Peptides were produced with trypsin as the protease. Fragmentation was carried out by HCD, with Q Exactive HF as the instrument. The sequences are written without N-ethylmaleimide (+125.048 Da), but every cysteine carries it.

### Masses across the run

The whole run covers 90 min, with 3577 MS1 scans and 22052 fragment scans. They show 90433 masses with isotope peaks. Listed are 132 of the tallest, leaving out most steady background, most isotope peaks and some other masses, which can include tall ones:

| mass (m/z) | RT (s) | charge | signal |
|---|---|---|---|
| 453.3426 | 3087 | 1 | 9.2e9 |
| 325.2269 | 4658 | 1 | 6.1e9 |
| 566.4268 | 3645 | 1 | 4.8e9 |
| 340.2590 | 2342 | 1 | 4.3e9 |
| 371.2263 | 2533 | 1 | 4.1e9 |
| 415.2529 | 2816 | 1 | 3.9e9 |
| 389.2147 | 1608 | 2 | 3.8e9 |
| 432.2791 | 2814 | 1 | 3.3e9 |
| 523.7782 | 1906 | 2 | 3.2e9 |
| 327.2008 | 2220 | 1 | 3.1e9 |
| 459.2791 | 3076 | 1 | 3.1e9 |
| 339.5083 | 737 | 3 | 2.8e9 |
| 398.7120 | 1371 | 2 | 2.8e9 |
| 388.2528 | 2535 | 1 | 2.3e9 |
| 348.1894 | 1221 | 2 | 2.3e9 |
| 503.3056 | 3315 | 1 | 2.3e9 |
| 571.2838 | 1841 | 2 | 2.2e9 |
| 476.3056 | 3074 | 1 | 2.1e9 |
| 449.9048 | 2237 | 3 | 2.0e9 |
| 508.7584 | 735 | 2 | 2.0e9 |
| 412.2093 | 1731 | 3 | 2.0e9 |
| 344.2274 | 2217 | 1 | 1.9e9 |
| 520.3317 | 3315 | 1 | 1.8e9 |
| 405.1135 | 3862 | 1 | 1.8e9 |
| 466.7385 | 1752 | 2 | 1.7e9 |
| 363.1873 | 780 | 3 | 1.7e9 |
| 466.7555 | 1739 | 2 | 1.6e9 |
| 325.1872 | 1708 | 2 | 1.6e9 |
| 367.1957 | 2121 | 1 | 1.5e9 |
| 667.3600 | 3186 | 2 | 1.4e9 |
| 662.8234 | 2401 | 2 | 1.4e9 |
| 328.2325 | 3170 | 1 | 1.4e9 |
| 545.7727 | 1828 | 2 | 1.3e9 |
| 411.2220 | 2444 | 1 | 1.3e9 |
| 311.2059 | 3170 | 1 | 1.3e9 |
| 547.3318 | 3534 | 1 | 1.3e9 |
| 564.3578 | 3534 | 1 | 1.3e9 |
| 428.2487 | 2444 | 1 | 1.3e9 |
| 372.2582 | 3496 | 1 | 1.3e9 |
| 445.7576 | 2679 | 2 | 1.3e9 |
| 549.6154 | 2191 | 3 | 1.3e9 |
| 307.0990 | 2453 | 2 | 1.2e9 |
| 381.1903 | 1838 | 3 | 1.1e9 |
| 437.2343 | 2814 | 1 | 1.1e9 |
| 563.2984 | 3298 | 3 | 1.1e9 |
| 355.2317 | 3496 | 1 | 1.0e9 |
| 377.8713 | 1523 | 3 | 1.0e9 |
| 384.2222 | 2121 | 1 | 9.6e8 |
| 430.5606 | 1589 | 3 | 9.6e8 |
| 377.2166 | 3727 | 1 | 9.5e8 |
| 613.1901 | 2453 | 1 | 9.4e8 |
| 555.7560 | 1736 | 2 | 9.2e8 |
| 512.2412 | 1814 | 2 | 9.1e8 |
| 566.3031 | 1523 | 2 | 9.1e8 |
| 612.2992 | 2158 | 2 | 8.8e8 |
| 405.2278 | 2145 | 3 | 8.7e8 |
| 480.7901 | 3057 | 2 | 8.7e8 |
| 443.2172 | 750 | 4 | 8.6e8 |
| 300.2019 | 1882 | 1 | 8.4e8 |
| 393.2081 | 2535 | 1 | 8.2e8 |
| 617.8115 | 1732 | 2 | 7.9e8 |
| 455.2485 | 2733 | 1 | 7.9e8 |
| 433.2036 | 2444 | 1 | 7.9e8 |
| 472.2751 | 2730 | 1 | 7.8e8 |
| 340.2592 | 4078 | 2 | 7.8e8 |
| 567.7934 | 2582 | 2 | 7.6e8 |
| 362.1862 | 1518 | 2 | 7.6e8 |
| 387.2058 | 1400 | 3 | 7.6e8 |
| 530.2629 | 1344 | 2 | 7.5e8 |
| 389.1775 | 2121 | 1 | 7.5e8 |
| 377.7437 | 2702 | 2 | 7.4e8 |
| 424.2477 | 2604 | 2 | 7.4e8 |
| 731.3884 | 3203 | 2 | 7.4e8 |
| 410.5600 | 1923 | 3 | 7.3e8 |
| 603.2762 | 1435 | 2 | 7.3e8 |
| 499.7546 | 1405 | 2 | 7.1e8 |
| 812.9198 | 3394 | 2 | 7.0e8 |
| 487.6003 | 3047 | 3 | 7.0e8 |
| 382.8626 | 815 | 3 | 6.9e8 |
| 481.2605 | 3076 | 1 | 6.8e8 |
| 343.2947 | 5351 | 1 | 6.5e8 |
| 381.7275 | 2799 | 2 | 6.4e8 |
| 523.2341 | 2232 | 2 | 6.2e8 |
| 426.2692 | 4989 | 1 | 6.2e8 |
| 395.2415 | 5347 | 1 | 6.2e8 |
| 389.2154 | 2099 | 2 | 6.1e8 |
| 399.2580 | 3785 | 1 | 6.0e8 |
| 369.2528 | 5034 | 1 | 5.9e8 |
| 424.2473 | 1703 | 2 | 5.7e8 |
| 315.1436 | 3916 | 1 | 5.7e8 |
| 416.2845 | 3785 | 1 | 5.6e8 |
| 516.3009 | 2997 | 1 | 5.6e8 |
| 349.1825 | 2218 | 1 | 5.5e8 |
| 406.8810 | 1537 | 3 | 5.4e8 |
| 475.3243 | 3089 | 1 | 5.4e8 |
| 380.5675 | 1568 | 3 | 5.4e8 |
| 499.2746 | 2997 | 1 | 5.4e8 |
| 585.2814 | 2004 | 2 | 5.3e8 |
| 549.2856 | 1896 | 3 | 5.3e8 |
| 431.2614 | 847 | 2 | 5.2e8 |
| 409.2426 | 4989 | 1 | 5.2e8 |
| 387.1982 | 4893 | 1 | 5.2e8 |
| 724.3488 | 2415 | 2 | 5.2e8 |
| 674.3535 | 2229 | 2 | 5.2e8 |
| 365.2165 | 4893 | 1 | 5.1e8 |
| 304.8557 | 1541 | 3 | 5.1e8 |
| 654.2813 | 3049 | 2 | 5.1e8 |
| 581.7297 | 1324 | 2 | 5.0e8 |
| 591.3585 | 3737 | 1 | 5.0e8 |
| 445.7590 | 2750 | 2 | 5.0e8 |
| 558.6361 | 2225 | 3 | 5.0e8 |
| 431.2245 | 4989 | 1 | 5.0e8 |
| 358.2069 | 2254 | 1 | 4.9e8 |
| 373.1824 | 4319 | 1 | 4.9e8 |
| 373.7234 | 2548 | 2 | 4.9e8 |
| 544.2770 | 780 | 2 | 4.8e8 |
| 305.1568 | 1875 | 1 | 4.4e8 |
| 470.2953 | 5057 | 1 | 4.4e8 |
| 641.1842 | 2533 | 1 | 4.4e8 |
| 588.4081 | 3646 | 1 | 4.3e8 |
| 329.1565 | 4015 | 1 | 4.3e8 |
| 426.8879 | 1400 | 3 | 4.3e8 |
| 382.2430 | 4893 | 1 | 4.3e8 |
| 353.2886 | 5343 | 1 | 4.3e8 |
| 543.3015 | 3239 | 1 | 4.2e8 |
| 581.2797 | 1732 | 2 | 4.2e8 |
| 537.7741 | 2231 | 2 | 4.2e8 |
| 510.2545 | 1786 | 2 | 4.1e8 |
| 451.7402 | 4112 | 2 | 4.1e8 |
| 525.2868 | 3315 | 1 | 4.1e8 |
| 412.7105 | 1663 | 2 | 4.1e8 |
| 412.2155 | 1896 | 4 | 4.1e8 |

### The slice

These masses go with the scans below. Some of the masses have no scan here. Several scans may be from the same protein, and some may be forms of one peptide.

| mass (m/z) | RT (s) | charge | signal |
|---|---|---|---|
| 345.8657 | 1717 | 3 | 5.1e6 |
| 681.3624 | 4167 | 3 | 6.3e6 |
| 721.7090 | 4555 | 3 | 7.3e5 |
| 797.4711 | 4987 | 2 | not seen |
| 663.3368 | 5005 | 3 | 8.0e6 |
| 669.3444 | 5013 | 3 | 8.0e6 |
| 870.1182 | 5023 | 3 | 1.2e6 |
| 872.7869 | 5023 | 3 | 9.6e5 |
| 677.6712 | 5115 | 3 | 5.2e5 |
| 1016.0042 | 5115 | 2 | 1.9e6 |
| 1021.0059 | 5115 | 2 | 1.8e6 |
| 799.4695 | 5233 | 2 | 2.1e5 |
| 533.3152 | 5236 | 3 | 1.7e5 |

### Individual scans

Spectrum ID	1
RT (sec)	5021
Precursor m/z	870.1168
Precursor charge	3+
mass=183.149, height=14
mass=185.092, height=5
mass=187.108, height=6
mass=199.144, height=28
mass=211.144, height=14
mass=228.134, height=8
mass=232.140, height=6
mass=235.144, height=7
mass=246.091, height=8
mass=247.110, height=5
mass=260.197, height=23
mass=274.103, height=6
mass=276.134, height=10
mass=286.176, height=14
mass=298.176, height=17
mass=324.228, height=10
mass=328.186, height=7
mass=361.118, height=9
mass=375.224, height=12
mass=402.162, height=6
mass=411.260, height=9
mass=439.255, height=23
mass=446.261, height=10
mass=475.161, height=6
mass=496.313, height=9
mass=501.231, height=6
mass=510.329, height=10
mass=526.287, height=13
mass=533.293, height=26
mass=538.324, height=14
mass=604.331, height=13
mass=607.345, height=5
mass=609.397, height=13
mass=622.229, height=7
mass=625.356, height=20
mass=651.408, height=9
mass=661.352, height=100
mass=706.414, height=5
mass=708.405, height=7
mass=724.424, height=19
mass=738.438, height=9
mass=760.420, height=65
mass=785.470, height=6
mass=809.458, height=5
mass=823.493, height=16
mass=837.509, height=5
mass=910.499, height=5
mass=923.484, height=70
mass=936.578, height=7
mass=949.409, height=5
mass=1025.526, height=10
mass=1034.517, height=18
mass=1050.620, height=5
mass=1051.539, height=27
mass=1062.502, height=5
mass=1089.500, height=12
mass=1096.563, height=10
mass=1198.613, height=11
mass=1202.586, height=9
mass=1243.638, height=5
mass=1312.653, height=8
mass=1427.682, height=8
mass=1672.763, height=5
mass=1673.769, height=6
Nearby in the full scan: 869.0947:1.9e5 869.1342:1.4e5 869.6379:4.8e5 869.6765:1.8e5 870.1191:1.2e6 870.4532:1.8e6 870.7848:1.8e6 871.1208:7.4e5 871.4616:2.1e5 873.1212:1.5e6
Plausible peptides:
1) VVSPIIDVINMDNFQYVGASADLK	99%
Explained peaks: y7 = 661.352; y9 = 923.484; y8 = 760.420; b2 = 199.144; y10 = 1051.539; y5 = 533.293; PIID internal = 439.255; y2 = 260.197; b7 = 724.424; y10-NH3 = 1034.517; SPI internal = 298.176; b8 = 823.493; PI internal = 211.144; b3 = 286.176; PIIDV internal = 538.324; PI-CO internal = 183.149; b6 = 609.397; y6 = 604.331; y3 = 375.224; y11 = 1198.613; FQ internal = 276.134; PII internal = 324.228; y4 = 446.261; NMD internal = 361.118; PIIDVI internal = 651.408; b5 = 496.313; SPII internal = 411.260; y12 = 1312.653; IN internal = 228.134; y13 = 1427.682; NM internal = 246.091; b9 = 936.578; IDV internal = 328.186; NMDN internal = 475.161; y15 iso1 = 1673.769; VS internal = 187.108; SAD internal = 274.103; SP internal = 185.092; y15 = 1672.763; b10 = 1050.620; b7-H2O = 706.414

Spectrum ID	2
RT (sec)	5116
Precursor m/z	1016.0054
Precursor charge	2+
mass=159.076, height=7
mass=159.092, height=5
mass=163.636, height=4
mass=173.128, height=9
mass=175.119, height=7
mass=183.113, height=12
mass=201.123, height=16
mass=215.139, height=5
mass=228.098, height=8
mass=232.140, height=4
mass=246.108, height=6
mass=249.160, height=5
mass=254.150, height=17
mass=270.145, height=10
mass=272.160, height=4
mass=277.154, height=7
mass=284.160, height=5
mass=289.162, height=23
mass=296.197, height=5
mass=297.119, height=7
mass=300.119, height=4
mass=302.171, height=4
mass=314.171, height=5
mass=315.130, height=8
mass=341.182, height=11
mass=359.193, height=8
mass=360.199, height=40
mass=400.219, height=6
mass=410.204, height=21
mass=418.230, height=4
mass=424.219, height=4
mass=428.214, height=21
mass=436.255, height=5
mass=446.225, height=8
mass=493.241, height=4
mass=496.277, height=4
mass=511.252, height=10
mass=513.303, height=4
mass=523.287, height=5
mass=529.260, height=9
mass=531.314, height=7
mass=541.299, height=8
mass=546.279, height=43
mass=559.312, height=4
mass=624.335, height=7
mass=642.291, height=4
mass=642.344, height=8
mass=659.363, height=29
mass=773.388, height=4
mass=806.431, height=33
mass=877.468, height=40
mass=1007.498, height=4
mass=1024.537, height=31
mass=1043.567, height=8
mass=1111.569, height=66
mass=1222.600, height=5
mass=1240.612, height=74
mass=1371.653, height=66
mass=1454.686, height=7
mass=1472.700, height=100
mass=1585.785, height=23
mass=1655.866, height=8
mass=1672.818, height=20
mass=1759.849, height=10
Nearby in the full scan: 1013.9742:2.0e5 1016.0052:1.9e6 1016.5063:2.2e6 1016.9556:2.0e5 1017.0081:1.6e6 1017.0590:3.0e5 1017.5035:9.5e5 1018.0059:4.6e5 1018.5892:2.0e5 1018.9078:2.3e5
Plausible peptides:
1) LSASSLTMESFAFLWAGGR	99%
Explained peaks: y13 = 1472.700; y11 = 1240.612; y12 = 1371.653; y10 = 1111.569; y5 = 546.279; y4 = 360.199; y8 = 877.468; y7 = 806.431; y9 = 1024.537; y6 = 659.363; y3 = 289.162; y14 = 1585.785; b5-H2O = 428.214; y15 = 1672.818; b3-H2O = 254.150; b2 = 201.123; b2-H2O = 183.113; b4-H2O = 341.182; y16 = 1759.849; a2 = 173.128; b5 = 446.225; b4 = 359.193; SAS-H2O internal = 228.098; b7-H2O = 642.344; b6-H2O = 541.299; y1 = 175.119; SA internal = 159.076; y13-H2O = 1454.686; a6 = 531.314; SAS internal = 246.108; y11-H2O = 1222.600; SLT-H2O internal = 284.160; Imm-W = 159.092; LT internal = 215.139; b3 = 272.160; SLT internal = 302.171; a5 = 418.230; b6 = 559.312; b8-H2O = 773.388; y2 = 232.140; parent-NH3++ = 1007.498

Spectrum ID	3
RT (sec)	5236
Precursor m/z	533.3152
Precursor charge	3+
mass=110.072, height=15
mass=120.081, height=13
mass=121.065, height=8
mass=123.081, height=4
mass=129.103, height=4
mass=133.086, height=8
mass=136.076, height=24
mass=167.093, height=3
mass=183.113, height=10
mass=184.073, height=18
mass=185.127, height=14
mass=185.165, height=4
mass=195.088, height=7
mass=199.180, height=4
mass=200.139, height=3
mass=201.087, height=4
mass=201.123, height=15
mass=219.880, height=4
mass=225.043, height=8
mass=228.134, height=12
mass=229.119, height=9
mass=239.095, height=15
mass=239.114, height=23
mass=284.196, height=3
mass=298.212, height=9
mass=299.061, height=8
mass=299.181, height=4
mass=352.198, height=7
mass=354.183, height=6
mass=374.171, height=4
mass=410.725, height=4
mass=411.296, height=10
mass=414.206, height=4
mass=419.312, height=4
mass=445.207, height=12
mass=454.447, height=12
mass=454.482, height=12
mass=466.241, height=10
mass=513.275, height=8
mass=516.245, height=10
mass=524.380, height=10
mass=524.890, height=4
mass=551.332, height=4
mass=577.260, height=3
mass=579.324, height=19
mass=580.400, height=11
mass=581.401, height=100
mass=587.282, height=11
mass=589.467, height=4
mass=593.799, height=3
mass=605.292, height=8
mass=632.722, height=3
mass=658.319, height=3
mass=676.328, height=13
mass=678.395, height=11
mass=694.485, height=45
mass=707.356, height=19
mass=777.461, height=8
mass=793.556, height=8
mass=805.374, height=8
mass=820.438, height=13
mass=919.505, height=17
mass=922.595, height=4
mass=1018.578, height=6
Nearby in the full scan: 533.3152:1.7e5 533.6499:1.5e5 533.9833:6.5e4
Plausible peptides:
1) EVYAAAAEVLGLILR[+10.0083]	90%
Explained peaks: y5 = 581.401; y6 = 694.485; Imm-Y = 136.076; a2 = 201.123; y1 = 185.127; b7 = 676.328; b4-H2O = 445.207; b6-H2O = 587.282; b5-H2O = 516.245; y4 = 524.380; y3 = 411.296; b2 = 229.119; y2 = 298.212; b6 = 605.292; y7 = 793.556; b8 = 805.374; b3-H2O = 374.171; AE internal = 201.087; y8 = 922.595; b7-H2O = 658.319; LGL internal = 284.196

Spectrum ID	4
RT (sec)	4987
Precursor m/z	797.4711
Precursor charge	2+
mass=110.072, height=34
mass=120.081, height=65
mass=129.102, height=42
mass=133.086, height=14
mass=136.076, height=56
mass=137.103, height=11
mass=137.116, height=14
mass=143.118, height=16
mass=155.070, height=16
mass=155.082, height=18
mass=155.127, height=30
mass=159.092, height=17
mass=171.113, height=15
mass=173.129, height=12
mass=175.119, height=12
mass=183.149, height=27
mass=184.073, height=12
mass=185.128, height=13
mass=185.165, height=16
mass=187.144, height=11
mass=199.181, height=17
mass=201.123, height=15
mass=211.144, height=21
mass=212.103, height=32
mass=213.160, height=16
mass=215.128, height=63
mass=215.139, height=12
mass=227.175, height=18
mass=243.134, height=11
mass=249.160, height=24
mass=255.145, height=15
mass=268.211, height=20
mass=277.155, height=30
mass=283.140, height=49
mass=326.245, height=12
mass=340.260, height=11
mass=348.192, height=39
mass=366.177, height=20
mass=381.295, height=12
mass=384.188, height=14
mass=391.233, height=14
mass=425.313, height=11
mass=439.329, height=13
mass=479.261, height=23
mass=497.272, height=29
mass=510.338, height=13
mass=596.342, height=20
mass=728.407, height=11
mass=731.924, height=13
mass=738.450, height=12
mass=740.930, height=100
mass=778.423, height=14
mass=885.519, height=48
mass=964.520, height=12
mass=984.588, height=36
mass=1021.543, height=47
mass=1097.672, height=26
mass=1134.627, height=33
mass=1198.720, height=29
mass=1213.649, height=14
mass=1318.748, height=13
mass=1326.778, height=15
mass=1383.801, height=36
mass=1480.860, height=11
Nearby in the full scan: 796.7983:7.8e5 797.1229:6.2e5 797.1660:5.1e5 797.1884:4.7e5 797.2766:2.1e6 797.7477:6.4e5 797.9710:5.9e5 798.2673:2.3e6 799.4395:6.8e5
Plausible peptides:
1) IPGGATLVFEVELLK[+8.0142]	99%
Explained peaks: y14++ = 740.930; Imm-F = 120.081; PGGA internal = 283.140; y7 = 885.519; y13 = 1383.801; y8 = 984.588; PGG internal = 212.103; y1 = 155.127; y10 = 1198.720; b6 = 497.272; a2 = 183.149; y9 = 1097.672; b6-H2O = 479.261; b2 = 211.144; y2 = 268.211; y12 = 1326.778; PGGAT internal = 384.188; b12 = 1213.649; y1-H2O = 137.116; y14-H2O++ = 731.924; y4 = 510.338; y6 = 738.450; y3 = 381.295; y14 = 1480.860

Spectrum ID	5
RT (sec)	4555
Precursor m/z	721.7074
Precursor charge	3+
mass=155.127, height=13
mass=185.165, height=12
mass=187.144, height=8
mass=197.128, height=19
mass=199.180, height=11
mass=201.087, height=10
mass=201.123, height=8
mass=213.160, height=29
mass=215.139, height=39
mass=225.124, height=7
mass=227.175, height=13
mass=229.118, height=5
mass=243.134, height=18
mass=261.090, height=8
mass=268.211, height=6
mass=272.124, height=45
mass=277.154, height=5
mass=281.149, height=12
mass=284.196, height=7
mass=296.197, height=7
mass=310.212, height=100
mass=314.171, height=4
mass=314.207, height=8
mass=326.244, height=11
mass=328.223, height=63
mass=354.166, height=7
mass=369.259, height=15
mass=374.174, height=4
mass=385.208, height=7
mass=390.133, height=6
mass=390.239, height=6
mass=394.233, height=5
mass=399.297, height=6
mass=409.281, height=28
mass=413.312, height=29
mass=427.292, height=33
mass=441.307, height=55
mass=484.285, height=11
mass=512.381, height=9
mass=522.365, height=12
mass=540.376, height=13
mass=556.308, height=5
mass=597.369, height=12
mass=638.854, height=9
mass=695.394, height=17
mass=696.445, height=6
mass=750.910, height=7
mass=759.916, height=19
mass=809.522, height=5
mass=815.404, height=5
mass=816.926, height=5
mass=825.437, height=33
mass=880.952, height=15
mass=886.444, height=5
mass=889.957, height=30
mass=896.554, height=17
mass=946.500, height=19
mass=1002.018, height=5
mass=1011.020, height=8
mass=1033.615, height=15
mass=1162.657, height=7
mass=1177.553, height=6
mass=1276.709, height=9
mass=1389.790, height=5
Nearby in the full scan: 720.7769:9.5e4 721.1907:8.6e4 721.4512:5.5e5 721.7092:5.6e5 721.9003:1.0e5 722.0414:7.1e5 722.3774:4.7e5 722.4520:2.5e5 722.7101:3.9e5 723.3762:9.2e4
Plausible peptides:
1) AAELEMELNEHSLVIDTLK[+8.0142]	99%
Explained peaks: b3 = 272.124; y14++ = 825.437; y15++ = 889.957; y13++ = 759.916; y16++ = 946.500; y12++ = 695.394; y8 = 896.554; y3 = 369.259; y15-H2O++ = 880.952; y9 = 1033.615; y1 = 155.127; y5 = 597.369; y4 = 484.285; LVI internal = 326.244; y11++ = 638.854; y11 = 1276.709; y17++ = 1011.020; y13-H2O++ = 750.910; y10 = 1162.657; b4 = 385.208; y2 = 268.211; EME internal = 390.133; y7 = 809.522; y12 = 1389.790; y17-H2O++ = 1002.018; y14-NH3++ = 816.926; LEM internal = 374.174; AEL internal = 314.171

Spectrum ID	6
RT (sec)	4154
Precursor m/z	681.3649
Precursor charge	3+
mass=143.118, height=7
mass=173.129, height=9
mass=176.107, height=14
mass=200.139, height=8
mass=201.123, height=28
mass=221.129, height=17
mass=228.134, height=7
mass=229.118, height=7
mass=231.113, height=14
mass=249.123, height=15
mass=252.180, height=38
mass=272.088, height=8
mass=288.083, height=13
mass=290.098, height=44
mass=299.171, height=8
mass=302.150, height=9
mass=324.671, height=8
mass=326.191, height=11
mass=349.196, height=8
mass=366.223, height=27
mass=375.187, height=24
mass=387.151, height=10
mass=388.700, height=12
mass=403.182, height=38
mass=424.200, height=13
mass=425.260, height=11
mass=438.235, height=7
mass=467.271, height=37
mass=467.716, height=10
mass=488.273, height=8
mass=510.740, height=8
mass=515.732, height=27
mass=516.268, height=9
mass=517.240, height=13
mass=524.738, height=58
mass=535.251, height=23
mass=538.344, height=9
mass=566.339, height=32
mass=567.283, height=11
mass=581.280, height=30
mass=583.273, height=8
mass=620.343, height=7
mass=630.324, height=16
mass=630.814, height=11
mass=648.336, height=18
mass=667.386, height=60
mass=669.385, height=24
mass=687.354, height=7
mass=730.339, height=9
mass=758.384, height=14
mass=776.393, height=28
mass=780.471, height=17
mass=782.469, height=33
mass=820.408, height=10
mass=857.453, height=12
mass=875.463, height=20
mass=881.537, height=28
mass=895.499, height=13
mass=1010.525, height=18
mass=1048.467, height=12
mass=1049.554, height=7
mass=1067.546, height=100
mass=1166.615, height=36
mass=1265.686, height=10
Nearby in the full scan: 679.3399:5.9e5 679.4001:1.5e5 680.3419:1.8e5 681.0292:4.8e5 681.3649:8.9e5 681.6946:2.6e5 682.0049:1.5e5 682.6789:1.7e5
Plausible peptides:
1) ELR[+10.0083]DHADSNIVIMLVGNK[+8.0142]	99%
Explained peaks: b9++ = 524.738; y7 = 782.469; b10++ = 581.280; y8 = 881.537; b9-H2O++ = 515.732; y6 = 669.385; b7++ = 424.200; b9 = 1048.467; y4 = 425.260; y3 = 326.191; b11++ = 630.814; b8++ = 467.716; y5 = 538.344; b12++ = 687.354

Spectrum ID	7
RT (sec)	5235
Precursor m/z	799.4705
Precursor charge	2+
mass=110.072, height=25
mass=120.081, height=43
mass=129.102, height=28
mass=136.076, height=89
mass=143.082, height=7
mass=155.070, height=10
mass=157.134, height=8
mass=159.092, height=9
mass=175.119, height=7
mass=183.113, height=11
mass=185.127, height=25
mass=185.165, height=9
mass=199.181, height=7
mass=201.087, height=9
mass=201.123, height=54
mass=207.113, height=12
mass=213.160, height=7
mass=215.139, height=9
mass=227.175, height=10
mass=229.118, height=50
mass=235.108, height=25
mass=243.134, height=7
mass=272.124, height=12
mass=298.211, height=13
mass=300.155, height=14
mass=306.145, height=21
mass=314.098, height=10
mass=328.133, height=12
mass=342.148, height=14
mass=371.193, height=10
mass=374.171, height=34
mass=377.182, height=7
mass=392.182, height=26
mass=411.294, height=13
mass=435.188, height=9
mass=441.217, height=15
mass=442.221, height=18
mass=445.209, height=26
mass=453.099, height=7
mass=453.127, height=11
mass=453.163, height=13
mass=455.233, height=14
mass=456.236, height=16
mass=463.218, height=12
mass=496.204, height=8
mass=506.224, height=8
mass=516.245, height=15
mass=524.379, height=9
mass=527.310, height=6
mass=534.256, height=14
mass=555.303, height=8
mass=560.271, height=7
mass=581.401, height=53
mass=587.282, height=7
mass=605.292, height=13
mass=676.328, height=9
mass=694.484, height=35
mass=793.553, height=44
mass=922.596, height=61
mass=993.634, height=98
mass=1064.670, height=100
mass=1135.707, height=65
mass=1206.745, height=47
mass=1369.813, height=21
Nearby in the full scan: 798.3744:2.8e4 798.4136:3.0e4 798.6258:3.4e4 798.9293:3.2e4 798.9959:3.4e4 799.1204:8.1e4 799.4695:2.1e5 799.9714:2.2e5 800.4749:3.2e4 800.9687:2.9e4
Same neutral mass as scan 3, in a different charge state and at about the same time. Recurring here: scan 3's y1, y2, y3, y4, y5, y6, y7 and y8.
Plausible peptides:
1) EVYAAAAEVLGLILR[+10.0083]	90%
Explained peaks: y10 = 1064.670; y9 = 993.634; Imm-Y = 136.076; y11 = 1135.707; y8 = 922.596; a2 = 201.123; y5 = 581.401; b2 = 229.118; y12 = 1206.745; y7 = 793.553; y6 = 694.484; b3-H2O = 374.171; b4-H2O = 445.209; b3 = 392.182; y1 = 185.127; YA internal = 235.108; y13 = 1369.813; YAA internal = 306.145; b5-H2O = 516.245; AEV internal = 300.155; b5 = 534.256; y3 = 411.294; b6 = 605.292; y2 = 298.211; YA-CO internal = 207.113; b4 = 463.218; AAE internal = 272.124; LI internal = 227.175; AAEV internal = 371.193; VL-CO internal = 185.165; b7 = 676.328; y4 = 524.379; AE internal = 201.087; LI-CO internal = 199.181; b6-H2O = 587.282; AA internal = 143.082; VL internal = 213.160; YAAA internal = 377.182

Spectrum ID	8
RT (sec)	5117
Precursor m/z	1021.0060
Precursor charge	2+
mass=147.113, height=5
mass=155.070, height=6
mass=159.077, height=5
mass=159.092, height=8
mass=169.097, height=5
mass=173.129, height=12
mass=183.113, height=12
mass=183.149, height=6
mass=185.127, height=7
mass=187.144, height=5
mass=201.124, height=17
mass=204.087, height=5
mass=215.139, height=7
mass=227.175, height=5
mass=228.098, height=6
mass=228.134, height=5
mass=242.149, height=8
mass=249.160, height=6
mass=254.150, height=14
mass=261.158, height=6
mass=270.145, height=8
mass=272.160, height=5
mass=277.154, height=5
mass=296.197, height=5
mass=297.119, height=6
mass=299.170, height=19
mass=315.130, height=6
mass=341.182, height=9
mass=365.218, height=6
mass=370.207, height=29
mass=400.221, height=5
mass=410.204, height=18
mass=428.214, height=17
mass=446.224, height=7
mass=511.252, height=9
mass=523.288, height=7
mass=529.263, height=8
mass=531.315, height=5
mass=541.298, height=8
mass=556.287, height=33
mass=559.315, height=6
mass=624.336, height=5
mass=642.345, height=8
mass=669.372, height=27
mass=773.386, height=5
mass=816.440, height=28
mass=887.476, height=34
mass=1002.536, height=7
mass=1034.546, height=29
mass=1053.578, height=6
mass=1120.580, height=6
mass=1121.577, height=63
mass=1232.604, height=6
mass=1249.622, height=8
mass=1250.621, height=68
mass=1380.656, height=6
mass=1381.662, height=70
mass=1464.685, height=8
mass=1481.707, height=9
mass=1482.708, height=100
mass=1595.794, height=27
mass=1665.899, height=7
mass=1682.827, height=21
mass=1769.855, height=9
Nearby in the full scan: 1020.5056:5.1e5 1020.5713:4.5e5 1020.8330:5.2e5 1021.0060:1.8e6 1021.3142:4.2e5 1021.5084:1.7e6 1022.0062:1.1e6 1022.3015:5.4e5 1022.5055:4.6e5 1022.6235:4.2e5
Relative to scan 2, this peptide measures about 10.00 Da heavier. Recurring here: scan 2's b2, b3, b5 and b6. Shifted by that mass: that scan's y2 to 242.149, y3 to 299.170, y4 to 370.207, y5 to 556.287, y6 to 669.372.
Plausible peptides:
1) LSASSLTMESFAFLWAGGR[+10.0083]	99%
Explained peaks: y13 = 1482.708; y12 = 1381.662; y11 = 1250.621; y10 = 1121.577; y8 = 887.476; y5 = 556.287; y9 = 1034.546; y4 = 370.207; y7 = 816.440; y14 = 1595.794; y6 = 669.372; y15 = 1682.827; y3 = 299.170; b2 = 201.124; b5-H2O = 428.214; b3-H2O = 254.150; a2 = 173.129; b2-H2O = 183.113; y16 = 1769.855; b4-H2O = 341.182; b6-H2O = 541.298; y13-H2O = 1464.685; y2 = 242.149; Imm-W = 159.092; b7-H2O = 642.345; y1 = 185.127; LT internal = 215.139; b5 = 446.224; FL internal = 261.158; b6 = 559.315; y11-H2O = 1232.604; b3 = 272.160; SA internal = 159.077; LT-CO internal = 187.144; b8-H2O = 773.386; a6 = 531.315

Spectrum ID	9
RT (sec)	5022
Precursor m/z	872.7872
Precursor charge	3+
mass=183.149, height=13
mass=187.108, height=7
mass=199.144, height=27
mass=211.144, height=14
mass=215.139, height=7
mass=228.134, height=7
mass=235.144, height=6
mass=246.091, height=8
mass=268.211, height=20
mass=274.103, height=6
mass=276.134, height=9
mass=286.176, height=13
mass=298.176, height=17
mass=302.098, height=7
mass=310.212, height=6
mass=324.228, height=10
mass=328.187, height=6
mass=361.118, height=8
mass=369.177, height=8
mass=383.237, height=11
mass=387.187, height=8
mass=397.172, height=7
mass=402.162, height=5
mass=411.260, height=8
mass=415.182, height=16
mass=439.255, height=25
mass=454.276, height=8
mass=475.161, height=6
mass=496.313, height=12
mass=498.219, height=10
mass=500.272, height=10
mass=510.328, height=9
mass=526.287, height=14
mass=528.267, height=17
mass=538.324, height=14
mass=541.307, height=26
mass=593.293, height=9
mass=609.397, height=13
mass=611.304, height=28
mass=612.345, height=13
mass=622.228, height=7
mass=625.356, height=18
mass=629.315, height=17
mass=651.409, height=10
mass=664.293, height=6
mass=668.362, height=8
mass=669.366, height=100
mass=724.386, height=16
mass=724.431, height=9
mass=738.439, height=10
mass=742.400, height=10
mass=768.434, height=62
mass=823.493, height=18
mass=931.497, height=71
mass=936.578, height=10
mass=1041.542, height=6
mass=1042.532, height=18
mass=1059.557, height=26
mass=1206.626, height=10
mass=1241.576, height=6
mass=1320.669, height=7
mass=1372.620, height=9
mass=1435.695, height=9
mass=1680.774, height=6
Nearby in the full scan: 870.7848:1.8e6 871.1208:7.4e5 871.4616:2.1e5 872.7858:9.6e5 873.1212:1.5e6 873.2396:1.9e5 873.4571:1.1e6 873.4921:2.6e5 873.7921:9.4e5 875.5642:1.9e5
Relative to scan 1, the neutral mass is about 8.01 Da heavier. Recurring here: scan 1's b2, b3, b5, b6, b7, b8 and b9. Moved by the same mass: that scan's y2 to 268.211, y3 to 383.237, y4 to 454.276, y5 to 541.307, y6 to 612.345.
Plausible peptides:
1) VVSPIIDVINMDNFQYVGASADLK[+8.0142]	99%
Explained peaks: y7 = 669.366; y9 = 931.497; y8 = 768.434; b2 = 199.144; y5 = 541.307; y10 = 1059.557; PIID internal = 439.255; y2 = 268.211; b8 = 823.493; y10-NH3 = 1042.532; SPI internal = 298.176; PI internal = 211.144; PIIDV internal = 538.324; b3 = 286.176; y6 = 612.345; b6 = 609.397; PI-CO internal = 183.149; b5 = 496.313; y3 = 383.237; PII internal = 324.228; y11 = 1206.626; PIIDVI internal = 651.409; b9 = 936.578; FQ internal = 276.134; y13 = 1435.695; b7 = 724.431; y4 = 454.276; SADL internal = 387.187; SPII internal = 411.260; NMD internal = 361.118; NM internal = 246.091; IN internal = 228.134; y12 = 1320.669; VS internal = 187.108; IDV internal = 328.187; y10-H2O = 1041.542; y15 = 1680.774; NMDN internal = 475.161; SAD internal = 274.103

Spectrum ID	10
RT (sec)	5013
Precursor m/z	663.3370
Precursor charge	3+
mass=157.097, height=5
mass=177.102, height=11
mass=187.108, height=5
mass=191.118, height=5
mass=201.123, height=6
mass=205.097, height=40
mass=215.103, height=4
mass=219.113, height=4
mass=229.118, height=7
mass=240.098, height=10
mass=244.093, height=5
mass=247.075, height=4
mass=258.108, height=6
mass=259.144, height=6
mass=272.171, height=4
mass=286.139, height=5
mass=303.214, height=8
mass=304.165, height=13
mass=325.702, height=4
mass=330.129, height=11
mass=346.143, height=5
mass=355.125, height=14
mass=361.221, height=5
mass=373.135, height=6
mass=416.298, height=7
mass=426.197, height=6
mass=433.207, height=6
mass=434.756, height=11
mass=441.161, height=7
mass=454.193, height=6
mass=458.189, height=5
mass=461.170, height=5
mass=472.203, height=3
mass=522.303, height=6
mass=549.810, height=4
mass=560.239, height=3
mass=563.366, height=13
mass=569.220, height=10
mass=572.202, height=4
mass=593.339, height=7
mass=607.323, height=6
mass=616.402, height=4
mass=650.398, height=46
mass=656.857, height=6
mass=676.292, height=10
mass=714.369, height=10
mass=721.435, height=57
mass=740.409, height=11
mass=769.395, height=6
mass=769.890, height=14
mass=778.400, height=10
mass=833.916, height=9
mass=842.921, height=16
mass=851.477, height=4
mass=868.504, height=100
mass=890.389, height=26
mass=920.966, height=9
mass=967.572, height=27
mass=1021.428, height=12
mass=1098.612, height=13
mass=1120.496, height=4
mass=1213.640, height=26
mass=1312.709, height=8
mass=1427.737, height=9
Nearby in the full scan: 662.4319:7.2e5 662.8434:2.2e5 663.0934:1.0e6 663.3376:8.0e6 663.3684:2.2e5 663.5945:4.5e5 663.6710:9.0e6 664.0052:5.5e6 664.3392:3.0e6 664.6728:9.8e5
Plausible peptides:
1) FGVEQDVDMVFASFIRK	99%
Explained peaks: y7 = 868.504; y6 = 721.435; y5 = 650.398; b2 = 205.097; y8 = 967.572; y10 = 1213.640; b8 = 890.389; y14++ = 842.921; EQD-H2O internal = 355.125; y13-NH3++ = 769.890; y4 = 563.366; y9 = 1098.612; b3 = 304.165; b9 = 1021.428; a2 = 177.102; DVD internal = 330.129; y7++ = 434.756; y12++ = 714.369; EQ-H2O internal = 240.098; y13++ = 778.400; b6 = 676.292; y16++ = 920.966; y12 = 1427.737; y14-H2O++ = 833.916; y11 = 1312.709; y2 = 303.214; VE internal = 229.118; y3 = 416.298; y10++ = 607.323; b4 = 433.207; EQ internal = 258.108; y11++ = 656.857; VE-CO internal = 201.123; y13-H2O++ = 769.395; EQD internal = 373.135; DVDM internal = 461.170; GV internal = 157.097; y6++ = 361.221; VDM internal = 346.143; QDVD internal = 458.189; QD internal = 244.093; DV-CO internal = 187.108; FA-CO internal = 191.118; GVE internal = 286.139; y5++ = 325.702; DV internal = 215.103; y7-NH3 = 851.477; y9++ = 549.810; DM internal = 247.075; b10 = 1120.496; FA internal = 219.113; VEQD internal = 472.203

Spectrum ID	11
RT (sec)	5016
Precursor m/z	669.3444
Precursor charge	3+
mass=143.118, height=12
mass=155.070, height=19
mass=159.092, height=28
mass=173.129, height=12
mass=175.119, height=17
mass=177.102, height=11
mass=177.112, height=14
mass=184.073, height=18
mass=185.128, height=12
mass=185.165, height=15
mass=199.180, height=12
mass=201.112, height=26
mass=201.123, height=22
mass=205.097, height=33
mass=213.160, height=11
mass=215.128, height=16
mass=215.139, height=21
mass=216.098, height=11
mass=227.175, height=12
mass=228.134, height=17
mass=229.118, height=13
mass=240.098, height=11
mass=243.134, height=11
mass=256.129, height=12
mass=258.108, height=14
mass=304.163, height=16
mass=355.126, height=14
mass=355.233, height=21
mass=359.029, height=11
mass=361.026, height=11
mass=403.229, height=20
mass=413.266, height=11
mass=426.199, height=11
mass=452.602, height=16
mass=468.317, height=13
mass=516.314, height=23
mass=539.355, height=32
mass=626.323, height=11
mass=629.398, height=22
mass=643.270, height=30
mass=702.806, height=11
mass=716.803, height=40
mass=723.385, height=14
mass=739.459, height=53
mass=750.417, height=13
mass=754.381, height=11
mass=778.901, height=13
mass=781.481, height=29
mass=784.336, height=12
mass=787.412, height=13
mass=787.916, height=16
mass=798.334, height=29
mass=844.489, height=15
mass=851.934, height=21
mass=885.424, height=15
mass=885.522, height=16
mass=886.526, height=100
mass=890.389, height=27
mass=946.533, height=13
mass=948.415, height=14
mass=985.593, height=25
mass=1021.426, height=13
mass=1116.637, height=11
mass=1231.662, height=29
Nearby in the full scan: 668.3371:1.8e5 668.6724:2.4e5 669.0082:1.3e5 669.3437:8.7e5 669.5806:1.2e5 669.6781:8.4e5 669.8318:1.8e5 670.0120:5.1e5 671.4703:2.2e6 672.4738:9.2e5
Compared with scan 10, the neutral mass is about 18.02 Da heavier. Shared peaks include that scan's b2, b3, b8 and b9. Moved by the same mass: scan 10's y6 to 739.459, y7 to 886.526, y8 to 985.593, y9 to 1116.637, y10 to 1231.662.
Plausible peptides:
1) FGVEQDVDMVFASFIR[+10.0083]K[+8.0142]	99%
Explained peaks: y7 = 886.526; y6 = 739.459; b2 = 205.097; y10 = 1231.662; b8 = 890.389; y8 = 985.593; y14++ = 851.934; b3 = 304.163; y13++ iso1 = 787.916; y12++ = 723.385; y13-NH3++ = 778.901; y13++ = 787.412; b9 = 1021.426; y9 = 1116.637; a2 = 177.102

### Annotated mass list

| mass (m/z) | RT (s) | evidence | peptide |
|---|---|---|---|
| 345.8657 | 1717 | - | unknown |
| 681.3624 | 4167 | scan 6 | ELR[+10.0083]DHADSNIVIMLVGNK[+8.0142] |
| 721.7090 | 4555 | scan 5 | AAELEMELNEHSLVIDTLK[+8.0142] |
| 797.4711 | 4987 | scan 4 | IPGGATLVFEVELLK[+8.0142] |
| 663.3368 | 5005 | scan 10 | FGVEQDVDMVFASFIRK |
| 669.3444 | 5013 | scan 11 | FGVEQDVDMVFASFIR[+10.0083]K[+8.0142] |
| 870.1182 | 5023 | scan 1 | VVSPIIDVINMDNFQYVGASADLK |
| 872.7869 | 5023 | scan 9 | VVSPIIDVINMDNFQYVGASADLK[+8.0142] |
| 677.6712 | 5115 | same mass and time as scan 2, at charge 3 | LSASSLTMESFAFLWAGGR |
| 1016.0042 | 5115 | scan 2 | LSASSLTMESFAFLWAGGR |
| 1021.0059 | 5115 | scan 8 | LSASSLTMESFAFLWAGGR[+10.0083] |
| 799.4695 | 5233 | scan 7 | EVYAAAAEVLGLILR[+10.0083] |
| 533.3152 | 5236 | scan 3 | EVYAAAAEVLGLILR[+10.0083] |